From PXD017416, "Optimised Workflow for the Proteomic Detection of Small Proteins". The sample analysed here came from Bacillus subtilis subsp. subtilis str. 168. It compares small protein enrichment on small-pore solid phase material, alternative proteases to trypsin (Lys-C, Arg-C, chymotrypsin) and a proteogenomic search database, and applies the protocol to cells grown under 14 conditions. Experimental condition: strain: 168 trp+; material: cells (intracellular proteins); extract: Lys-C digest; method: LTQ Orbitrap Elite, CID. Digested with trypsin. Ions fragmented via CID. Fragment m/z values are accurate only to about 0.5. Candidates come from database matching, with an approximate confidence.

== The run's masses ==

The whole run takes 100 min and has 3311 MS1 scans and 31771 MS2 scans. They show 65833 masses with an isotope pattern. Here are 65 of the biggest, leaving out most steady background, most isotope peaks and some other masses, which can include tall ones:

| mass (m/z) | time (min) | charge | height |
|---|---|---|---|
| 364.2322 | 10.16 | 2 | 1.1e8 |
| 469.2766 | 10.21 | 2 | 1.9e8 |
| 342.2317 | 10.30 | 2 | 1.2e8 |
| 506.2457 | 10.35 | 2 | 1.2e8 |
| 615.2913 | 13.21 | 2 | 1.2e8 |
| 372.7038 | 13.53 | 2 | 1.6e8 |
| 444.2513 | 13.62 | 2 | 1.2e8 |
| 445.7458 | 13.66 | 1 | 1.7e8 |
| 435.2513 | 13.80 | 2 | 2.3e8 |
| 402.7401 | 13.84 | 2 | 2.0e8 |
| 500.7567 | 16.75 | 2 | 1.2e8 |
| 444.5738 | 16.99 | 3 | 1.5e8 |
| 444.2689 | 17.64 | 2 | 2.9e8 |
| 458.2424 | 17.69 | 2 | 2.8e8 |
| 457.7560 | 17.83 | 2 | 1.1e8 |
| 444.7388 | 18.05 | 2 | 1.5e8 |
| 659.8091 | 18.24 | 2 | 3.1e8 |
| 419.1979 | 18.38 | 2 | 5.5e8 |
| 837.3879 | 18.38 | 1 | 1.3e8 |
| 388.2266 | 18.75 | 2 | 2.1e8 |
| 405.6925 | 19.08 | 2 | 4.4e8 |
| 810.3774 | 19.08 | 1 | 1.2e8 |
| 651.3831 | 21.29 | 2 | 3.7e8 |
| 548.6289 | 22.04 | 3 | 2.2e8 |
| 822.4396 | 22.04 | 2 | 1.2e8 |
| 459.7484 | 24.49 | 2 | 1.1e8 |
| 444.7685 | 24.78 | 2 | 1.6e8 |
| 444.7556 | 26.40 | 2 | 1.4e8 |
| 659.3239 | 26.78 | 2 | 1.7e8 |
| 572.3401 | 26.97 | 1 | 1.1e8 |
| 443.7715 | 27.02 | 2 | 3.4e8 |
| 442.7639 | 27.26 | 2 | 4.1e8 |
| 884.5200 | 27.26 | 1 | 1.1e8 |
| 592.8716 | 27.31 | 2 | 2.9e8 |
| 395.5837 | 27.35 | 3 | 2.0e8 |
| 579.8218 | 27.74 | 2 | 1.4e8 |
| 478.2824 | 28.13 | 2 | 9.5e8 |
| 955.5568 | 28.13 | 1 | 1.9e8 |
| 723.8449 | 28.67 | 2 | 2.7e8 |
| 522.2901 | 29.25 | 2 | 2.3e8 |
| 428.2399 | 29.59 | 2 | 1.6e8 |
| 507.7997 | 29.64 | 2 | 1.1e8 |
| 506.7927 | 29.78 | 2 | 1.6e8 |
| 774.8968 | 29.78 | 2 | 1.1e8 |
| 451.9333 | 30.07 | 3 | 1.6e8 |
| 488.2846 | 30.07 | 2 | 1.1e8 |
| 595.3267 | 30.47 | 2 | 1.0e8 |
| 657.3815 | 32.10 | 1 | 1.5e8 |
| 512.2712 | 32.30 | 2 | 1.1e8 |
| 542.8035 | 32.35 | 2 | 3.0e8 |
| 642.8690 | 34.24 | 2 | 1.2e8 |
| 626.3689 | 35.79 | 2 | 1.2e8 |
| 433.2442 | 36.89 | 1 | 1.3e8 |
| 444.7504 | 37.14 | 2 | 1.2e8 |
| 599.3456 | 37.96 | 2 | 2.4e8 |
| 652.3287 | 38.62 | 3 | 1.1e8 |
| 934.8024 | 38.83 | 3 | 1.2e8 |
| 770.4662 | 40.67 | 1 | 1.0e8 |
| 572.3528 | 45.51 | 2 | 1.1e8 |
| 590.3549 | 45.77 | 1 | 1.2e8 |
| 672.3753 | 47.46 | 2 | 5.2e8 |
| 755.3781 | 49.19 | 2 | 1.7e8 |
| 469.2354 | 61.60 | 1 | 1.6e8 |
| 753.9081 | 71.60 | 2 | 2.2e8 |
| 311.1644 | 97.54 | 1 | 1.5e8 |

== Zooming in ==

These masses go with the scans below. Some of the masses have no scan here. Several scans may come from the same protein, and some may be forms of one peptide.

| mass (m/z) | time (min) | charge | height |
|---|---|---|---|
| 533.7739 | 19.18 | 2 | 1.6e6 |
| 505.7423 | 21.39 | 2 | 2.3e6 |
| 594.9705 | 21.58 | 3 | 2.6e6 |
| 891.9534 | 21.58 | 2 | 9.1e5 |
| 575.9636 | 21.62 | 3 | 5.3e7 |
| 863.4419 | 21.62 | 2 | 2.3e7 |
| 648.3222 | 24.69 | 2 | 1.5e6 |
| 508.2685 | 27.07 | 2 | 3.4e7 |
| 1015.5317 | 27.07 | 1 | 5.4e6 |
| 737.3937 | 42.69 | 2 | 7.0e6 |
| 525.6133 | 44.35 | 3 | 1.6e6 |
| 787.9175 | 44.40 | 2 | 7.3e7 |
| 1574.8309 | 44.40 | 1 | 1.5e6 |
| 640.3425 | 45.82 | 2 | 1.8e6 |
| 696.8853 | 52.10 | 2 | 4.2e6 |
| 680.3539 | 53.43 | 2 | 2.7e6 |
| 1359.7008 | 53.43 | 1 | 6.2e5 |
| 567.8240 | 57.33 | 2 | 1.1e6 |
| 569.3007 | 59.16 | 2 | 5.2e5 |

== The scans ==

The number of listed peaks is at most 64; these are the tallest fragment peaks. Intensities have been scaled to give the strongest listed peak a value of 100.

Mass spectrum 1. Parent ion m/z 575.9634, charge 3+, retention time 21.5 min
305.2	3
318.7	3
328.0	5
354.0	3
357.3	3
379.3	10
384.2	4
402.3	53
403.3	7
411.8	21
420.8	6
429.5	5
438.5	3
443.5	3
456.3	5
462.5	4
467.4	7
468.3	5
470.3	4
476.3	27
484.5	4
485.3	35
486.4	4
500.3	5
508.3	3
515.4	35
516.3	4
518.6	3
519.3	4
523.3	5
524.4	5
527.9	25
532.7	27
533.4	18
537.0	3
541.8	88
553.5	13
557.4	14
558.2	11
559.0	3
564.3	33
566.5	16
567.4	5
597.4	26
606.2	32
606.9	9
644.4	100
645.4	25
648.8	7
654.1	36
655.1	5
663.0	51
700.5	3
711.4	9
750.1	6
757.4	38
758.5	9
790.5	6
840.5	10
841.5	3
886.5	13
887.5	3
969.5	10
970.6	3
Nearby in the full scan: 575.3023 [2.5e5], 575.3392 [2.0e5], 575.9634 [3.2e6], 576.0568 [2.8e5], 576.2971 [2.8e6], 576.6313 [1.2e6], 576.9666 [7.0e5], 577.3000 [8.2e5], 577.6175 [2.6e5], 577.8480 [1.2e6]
Likeliest peptide: GRNPQTGEEIEIPASK [0.99]
Assignments: y3 (305.2), y7^2 (379.3), y4-H2O (384.2), y4 (402.3), y4 isotope (403.3), b8-H2O^2 (411.8), b8^2 (420.8), b9-H2O^2 (476.3), b9^2 (485.3), y9^2 (508.3), y5 (515.4), y5 isotope (516.3), y10-H2O^2 (527.9), b10^2 (541.8), b5 (553.5), y15^3 (557.4), b11-H2O^2 (597.4), b11^2 (606.2), y6 (644.4), y6 isotope (645.4), b12-H2O^2 (654.1), b12^2 (663.0), b7 or b13^2 (711.4), y7 (757.4), y7 isotope (758.5), b15^2 (790.5), b8 (840.5), b8 isotope (841.5), y8 (886.5), y8 isotope (887.5), b9 (969.5), b9 isotope (970.6)

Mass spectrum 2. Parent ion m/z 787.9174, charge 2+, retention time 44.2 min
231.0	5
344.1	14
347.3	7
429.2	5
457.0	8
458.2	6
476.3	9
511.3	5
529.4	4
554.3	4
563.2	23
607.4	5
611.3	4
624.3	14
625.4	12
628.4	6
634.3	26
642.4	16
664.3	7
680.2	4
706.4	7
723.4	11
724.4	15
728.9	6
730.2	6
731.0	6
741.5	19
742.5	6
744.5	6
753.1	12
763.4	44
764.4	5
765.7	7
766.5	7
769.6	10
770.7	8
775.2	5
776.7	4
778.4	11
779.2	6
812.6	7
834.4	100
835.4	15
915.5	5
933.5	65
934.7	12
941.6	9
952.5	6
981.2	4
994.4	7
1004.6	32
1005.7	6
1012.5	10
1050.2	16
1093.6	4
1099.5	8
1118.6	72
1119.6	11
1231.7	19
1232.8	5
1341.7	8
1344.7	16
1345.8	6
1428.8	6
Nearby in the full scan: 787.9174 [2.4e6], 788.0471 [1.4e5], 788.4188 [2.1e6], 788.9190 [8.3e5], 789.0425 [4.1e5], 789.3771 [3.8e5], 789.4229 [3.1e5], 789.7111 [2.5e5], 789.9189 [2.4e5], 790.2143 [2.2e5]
Likeliest peptide: TELINAVAEASELSK [0.99]
Assignments: b2 (231.0), b3 (344.1), y3 (347.3), a4 (429.2), y4 (476.3), b5-NH3 (554.3), y5 (563.2), b6-H2O (624.3), y6 (634.3), b6 (642.4), b7-H2O (723.4), b7-NH3 (724.4), b7 (741.5), b7 isotope (742.5), y7 (763.4), y7 isotope (764.4), b8 (812.6), y8 (834.4), y8 isotope (835.4), y9-H2O (915.5), y9 (933.5), y9 isotope (934.7), b9 (941.6), b10-H2O (994.4), y10 (1004.6), y10 isotope (1005.7), b10 (1012.5), b11 (1099.5), y11 (1118.6), y11 isotope (1119.6), y12 (1231.7), y12 isotope (1232.8), b13 (1341.7), y13 (1344.7), y13 isotope (1345.8), b14 (1428.8)

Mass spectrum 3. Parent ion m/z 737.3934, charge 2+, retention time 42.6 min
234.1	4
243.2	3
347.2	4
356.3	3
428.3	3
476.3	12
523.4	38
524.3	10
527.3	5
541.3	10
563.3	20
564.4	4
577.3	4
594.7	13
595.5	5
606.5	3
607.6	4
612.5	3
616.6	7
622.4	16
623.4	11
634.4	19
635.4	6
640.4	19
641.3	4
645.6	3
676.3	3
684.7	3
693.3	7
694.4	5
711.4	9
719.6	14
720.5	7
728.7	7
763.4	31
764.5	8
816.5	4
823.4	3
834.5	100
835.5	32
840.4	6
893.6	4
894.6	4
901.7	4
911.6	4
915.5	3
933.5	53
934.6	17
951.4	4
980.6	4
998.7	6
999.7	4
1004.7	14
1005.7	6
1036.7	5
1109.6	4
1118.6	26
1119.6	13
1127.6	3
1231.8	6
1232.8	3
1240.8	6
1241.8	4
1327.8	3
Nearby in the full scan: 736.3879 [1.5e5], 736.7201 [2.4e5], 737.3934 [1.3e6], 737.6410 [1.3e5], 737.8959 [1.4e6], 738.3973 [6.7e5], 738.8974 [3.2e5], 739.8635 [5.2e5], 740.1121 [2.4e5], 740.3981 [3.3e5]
Relative to scan 2, the neutral mass is about 101.05 Da lighter. Shared peaks include scan 2's y5, y6, y7, y8, y9, y10, y11 and y12. Shifted by that mass: scan 2's b3 to 243.2 (b2 here), b6 to 541.3 (b5 here), b7 to 640.4 (b6 here), b8 to 711.4 (b7 here), b9 to 840.4 (b8 here).
Likeliest peptide: ELINAVAEASELSK [0.99]
Assignments: y2 (234.1), b2 (243.2), y3 (347.2), b3 (356.3), y4 (476.3), b5-H2O (523.4), b5 (541.3), y5 (563.3), y5 isotope (564.4), a6 (612.5), b6-H2O (622.4), y6 (634.4), y6 isotope (635.4), b6 (640.4), b6 isotope (641.3), b7 (711.4), y7 (763.4), y7 isotope (764.5), y8-H2O (816.5), b8-NH3 (823.4), y8 (834.5), y8 isotope (835.5), b8 (840.4), b9-H2O (893.6), b9-NH3 (894.6), b9 (911.6), y9-H2O (915.5), y9 (933.5), y9 isotope (934.6), b10-H2O (980.6), b10 (998.7), b10 isotope (999.7), y10 (1004.7), y10 isotope (1005.7), b11-H2O (1109.6), y11 (1118.6), y11 isotope (1119.6), b11 (1127.6), y12 (1231.8), y12 isotope (1232.8), b12 (1240.8), b12 isotope (1241.8)

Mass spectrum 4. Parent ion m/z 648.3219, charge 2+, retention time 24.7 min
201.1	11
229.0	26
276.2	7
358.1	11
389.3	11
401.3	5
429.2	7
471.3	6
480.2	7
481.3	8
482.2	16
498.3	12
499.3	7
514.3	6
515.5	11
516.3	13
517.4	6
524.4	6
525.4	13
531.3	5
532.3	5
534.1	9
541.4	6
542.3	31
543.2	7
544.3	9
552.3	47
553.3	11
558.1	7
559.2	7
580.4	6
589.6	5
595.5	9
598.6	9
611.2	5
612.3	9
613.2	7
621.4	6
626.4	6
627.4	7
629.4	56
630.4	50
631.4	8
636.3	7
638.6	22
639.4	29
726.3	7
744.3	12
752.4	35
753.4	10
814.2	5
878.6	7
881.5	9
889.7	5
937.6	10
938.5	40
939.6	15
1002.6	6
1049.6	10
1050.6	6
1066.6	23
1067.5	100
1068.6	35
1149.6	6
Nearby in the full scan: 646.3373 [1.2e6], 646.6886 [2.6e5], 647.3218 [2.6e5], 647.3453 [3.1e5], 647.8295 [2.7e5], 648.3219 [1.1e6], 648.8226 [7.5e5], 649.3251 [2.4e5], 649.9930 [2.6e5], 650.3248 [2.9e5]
Likeliest peptide: VEEGQ[Deamidated]TVYIEK [0.95]
Assignments: a2 (201.1), b2 (229.0), y2 (276.2), b3 (358.1), y3 (389.3), y9-H2O^2 (525.4), b5 (544.3), y4 (552.3), y4 isotope (553.3), precursor-H2O^2 (639.4), b7-H2O (726.3), b7 (744.3), y6 (752.4), y6 isotope (753.4), y7 (881.5), y8 (938.5), y8 isotope (939.6), y9 (1067.5), y9 isotope (1068.6), b10 (1149.6)

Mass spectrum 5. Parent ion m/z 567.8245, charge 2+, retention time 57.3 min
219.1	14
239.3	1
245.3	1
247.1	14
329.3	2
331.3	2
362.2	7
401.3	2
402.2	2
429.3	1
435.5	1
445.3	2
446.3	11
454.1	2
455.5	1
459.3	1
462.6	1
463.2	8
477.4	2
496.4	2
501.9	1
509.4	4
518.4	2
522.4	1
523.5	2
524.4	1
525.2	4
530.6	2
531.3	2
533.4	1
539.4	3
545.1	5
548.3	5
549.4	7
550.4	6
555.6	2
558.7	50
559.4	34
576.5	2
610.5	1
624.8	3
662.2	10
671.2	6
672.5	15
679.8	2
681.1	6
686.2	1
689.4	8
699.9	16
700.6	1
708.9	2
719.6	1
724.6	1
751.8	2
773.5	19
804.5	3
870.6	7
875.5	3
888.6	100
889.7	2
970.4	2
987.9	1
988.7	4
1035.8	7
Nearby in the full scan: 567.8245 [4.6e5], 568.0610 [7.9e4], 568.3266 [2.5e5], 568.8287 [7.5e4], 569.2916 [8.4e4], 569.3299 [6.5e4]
Likeliest peptide: VFDTILDALK [0.99]
Assignments: a2 (219.1), b2 (247.1), y3 (331.3), b3 (362.2), b4-H2O (445.3), y4 (446.3), b4 (463.2), a5 (548.3), precursor-H2O^2 (558.7), y5 (559.4), b5 (576.5), y6 (672.5), b6 (689.4), y7 (773.5), b7 (804.5), y8-H2O (870.6), b8 (875.5), y8 (888.6), y8 isotope (889.7), b9 (988.7), y9 (1035.8)

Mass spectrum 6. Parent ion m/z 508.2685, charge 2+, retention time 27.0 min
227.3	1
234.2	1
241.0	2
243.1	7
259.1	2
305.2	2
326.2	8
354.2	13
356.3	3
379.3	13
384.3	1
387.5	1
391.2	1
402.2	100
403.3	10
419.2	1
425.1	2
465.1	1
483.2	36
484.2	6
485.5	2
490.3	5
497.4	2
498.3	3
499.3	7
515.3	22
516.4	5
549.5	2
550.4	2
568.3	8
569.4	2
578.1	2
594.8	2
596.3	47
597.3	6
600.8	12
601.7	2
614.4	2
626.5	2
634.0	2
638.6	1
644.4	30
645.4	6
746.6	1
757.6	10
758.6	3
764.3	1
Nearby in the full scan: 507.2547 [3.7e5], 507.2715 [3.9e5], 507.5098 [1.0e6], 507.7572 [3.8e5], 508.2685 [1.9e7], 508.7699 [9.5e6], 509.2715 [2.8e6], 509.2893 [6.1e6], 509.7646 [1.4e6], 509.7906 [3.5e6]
Relative to scan 1, the neutral mass is about 710.35 Da lighter. The peaks in common include that scan's y4, y5, y6, y7 and y7^2.
Likeliest peptide: EEIEIPASK [0.99]
Assignments: b3-H2O (354.2), y7^2 (379.3), y4 (402.2), y4 isotope (403.3), b4-H2O (483.2), y5-NH3 (498.3), precursor-H2O^2 (499.3), y5 (515.3), y5 isotope (516.4), b5-H2O (596.3), b5 (614.4), y6 (644.4), y6 isotope (645.4), y7 (757.6), y7 isotope (758.6)

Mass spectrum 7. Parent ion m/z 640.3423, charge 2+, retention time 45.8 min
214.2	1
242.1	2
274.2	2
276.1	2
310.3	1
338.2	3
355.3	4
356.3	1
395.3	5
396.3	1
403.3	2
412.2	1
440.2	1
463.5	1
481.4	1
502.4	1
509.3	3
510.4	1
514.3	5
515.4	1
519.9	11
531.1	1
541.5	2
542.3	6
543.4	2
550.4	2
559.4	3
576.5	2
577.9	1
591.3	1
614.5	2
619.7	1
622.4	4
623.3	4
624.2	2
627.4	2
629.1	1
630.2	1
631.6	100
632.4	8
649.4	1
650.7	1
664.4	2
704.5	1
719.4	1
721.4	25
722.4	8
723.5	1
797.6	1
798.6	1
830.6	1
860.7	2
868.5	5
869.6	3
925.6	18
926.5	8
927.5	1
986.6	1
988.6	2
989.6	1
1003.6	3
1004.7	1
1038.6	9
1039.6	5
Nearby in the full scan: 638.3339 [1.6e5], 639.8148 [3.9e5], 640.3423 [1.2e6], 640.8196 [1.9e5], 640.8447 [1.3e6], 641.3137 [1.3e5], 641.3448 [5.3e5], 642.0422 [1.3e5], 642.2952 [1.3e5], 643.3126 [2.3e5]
Likeliest peptide: QLIGFGNFEVR [0.99]
Assignments: b3-NH3 (338.2), b3 (355.3), b3 isotope (356.3), b4-NH3 (395.3), b4-NH3 isotope (396.3), y3 (403.3), y9^2 (519.9), b5-H2O (541.5), b5-NH3 (542.3), b5-NH3 isotope (543.4), b5 (559.4), precursor-H2O^2 (631.6), y6 (721.4), y6 isotope (722.4), y7 (868.5), y7 isotope (869.6), y8 (925.6), y8 isotope (926.5), y9 (1038.6), y9 isotope (1039.6)

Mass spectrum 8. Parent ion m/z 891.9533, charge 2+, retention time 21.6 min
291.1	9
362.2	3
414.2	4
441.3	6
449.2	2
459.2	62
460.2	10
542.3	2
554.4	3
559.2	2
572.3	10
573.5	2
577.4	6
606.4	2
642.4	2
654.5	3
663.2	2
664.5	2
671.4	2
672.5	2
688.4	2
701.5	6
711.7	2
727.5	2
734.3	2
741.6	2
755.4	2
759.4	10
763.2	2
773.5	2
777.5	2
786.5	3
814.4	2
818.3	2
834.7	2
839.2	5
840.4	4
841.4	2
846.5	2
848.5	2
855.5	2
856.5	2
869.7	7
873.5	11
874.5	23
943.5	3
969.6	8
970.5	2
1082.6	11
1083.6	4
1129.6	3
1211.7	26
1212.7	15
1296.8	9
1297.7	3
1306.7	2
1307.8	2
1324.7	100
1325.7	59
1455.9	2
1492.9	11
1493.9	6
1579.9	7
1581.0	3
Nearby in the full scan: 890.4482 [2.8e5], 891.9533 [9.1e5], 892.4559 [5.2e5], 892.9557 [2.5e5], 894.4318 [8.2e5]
Likeliest peptide: unidentified

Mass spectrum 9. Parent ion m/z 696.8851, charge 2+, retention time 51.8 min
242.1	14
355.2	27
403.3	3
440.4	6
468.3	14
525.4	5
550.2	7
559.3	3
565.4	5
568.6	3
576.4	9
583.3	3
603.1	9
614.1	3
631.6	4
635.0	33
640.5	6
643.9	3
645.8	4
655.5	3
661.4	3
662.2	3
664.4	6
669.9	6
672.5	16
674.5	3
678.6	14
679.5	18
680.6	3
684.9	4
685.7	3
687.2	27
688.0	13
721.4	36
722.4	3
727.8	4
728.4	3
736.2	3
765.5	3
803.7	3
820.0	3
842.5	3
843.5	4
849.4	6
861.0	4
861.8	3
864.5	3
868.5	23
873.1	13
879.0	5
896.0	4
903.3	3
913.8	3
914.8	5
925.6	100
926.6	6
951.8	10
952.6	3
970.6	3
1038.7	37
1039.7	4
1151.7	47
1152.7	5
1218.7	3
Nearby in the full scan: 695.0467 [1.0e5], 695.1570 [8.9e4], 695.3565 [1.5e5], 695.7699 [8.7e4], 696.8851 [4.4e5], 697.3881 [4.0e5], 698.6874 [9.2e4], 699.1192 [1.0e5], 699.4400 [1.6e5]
Against scan 7, this peptide measures about 113.09 Da heavier. Shared peaks include that scan's y3, y6, y7, y8 and y9. Moved by the same mass, divided by the ion's charge: scan 7's b3 to 468.3 (b4 here), b5 to 672.5 (b6 here), y9^2 to 576.4 (y10^2 here).
Likeliest peptide: IQLIGFGNFEVR [0.99]
Assignments: b2 (242.1), b3 (355.2), y3 (403.3), a4 (440.4), b4 (468.3), b5 (525.4), y4 (550.2), y10^2 (576.4), y11^2 (640.5), b6-NH3 (655.5), y5 (664.4), b6 (672.5), y6 (721.4), y6 isotope (722.4), b8 (843.5), y7 (868.5), y8 (925.6), y8 isotope (926.6), y9 (1038.7), y9 isotope (1039.7), y10 (1151.7), y10 isotope (1152.7), b11 (1218.7)

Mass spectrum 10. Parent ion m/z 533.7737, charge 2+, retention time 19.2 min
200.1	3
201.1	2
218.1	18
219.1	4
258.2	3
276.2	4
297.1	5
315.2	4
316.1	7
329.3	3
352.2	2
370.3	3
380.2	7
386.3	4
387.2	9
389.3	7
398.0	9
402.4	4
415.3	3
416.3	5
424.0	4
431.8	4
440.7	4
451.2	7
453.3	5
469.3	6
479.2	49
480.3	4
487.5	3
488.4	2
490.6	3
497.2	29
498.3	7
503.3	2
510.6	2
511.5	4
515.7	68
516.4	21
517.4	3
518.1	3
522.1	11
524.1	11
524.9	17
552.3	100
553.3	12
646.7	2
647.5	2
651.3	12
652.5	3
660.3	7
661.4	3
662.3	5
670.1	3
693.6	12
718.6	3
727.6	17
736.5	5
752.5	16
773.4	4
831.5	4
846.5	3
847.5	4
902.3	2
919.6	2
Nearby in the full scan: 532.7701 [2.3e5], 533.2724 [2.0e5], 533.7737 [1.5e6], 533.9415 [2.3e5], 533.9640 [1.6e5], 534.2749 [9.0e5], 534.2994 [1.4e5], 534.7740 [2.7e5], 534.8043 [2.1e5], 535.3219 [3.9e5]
Relative to scan 4, this peptide measures about 229.10 Da lighter. Shared peaks include that scan's y2, y3, y4 and y6. Shifted by that mass: scan 4's b5 to 315.2 (b3 here).
Likeliest peptide: EGQTVYIEK [0.99]
Assignments: y2-H2O (258.2), y2 (276.2), b3-H2O (297.1), b3 (315.2), y3 (389.3), b4-H2O (398.0), b4 (416.3), b5-H2O (497.2), precursor-H2O^2 (524.9), y4 (552.3), y4 isotope (553.3), y5 (651.3), y5 isotope (652.5), b6-H2O (660.3), y6 (752.5), b7-H2O (773.4)

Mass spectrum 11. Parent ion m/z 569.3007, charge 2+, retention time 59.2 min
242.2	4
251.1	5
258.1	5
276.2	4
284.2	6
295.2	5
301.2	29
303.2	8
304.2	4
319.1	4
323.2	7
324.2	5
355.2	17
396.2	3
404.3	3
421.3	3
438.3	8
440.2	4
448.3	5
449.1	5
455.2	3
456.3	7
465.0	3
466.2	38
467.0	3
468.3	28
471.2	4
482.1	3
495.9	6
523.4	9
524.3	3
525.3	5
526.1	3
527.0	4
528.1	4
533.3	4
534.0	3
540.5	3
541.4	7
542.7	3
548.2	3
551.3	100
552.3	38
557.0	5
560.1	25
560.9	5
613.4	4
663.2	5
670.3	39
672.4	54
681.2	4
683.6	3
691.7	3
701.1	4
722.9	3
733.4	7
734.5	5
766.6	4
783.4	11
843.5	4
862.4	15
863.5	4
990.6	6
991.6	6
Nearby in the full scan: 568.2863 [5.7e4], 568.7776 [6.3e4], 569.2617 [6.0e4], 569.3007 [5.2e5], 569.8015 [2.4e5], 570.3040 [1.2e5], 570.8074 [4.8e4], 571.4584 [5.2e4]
Compared with scan 9, this peptide measures about 255.17 Da lighter. Shared peaks include scan 9's b2, b3, b4, b5, b6 and b8. Shifted by that mass: that scan's y4 to 295.2 (y2 here), y6 to 466.2 (y4 here), y7 to 613.4 (y5 here), y8 to 670.3 (y6 here), y9 to 783.4 (y7 here).
Likeliest peptide: IQLIGFGNFE [0.99]
Assignments: b2 (242.2), y2 (295.2), b3 (355.2), y4-H2O (448.3), y4 (466.2), b4 (468.3), b5 (525.3), precursor-H2O^2 (560.1), y5 (613.4), y6 (670.3), b6 (672.4), y7 (783.4), b8 (843.5), b9 (990.6)

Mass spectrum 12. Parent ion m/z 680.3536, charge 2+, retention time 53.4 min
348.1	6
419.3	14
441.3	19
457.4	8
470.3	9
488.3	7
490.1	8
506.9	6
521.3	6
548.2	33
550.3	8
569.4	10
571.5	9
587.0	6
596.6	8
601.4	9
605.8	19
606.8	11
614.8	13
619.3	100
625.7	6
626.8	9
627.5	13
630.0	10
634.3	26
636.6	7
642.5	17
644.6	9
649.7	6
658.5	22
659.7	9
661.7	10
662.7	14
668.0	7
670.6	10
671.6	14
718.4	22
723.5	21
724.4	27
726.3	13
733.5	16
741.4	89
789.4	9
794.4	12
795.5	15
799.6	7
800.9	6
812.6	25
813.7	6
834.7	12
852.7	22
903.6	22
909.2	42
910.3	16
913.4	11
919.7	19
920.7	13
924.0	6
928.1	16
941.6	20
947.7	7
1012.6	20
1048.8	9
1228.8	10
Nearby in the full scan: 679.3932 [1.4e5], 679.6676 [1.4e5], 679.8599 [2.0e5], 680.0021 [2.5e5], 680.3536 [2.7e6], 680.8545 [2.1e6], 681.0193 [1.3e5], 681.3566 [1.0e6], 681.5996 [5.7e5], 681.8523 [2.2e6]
Against scan 2, this peptide measures about 215.13 Da lighter. Shared peaks include that scan's b6, b7, b8, b9 and b10. Moved by the same mass: that scan's y5 to 348.1 (y3 here), y6 to 419.3 (y4 here), y7 to 548.2 (y5 here), y8 to 619.3 (y6 here), y9 to 718.4 (y7 here).
Likeliest peptide: TELINAVAEASEL [0.99]
Assignments: y3 (348.1), y4 (419.3), b4 (457.4), y5 (548.2), b5 (571.5), y6-H2O (601.4), y6 (619.3), b6 (642.5), precursor-H2O^2 (671.6), y7 (718.4), b7-H2O (723.5), b7-NH3 (724.4), b7 (741.4), y8 (789.4), b8-H2O (794.4), b8-NH3 (795.5), b8 (812.6), b8 isotope (813.7), y9 (903.6), b9 (941.6), b10 (1012.6), b12 (1228.8)

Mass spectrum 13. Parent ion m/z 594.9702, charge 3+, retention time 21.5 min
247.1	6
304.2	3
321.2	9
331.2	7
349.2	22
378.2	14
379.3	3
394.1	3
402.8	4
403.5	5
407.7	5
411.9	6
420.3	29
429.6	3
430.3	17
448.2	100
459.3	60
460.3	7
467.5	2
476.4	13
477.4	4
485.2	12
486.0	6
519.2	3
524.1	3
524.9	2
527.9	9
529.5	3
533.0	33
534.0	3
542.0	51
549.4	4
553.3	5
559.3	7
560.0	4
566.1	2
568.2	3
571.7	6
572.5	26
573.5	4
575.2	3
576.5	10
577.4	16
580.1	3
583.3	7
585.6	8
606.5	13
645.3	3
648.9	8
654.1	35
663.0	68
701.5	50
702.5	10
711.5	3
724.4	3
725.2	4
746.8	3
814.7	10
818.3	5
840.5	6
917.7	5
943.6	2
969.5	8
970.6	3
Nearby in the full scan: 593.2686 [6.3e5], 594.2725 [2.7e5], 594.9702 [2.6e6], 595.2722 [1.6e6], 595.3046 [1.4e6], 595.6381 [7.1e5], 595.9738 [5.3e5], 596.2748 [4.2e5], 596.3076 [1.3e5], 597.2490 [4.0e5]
Likeliest peptide: no reliable match

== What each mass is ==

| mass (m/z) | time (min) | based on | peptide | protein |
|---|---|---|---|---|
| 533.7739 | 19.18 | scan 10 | EGQTVYIEK | rplU |
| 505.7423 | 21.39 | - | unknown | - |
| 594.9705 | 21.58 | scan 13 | unknown | - |
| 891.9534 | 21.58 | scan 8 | unknown | - |
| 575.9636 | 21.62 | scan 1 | GRNPQTGEEIEIPASK | hbs |
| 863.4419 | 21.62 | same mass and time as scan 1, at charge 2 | GRNPQTGEEIEIPASK | hbs |
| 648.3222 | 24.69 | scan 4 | VEEGQ[Deamidated]TVYIEK | rplU |
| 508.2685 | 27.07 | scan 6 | EEIEIPASK | hbs |
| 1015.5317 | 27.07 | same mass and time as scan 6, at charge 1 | EEIEIPASK | hbs |
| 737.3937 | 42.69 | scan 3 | ELINAVAEASELSK | hbs |
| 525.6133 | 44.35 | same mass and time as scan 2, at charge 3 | TELINAVAEASELSK | hbs |
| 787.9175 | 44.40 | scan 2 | TELINAVAEASELSK | hbs |
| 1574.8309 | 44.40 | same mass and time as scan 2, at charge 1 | TELINAVAEASELSK | hbs |
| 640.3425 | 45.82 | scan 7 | QLIGFGNFEVR | hbs |
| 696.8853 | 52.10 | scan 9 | IQLIGFGNFEVR | hbs |
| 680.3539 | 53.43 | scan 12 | TELINAVAEASEL | hbs |
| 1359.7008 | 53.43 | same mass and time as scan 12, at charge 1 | TELINAVAEASEL | hbs |
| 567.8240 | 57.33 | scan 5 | VFDTILDALK | hbs |
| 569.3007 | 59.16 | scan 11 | IQLIGFGNFE | hbs |

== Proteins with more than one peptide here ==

- Scans 1, 2, 3, 5, 6, 7, 9, 11 and 12: 9 peptides of DNA-binding protein HU 1 (hbs, P08821). These scans cover residues 4-18, 28-37, 42-53 and 60-75 of its 92 residues.
- Scans 4 and 10: 2 peptides of Large ribosomal subunit protein bL21 (rplU, P26908). These scans cover residues 14-24 of its 102 residues.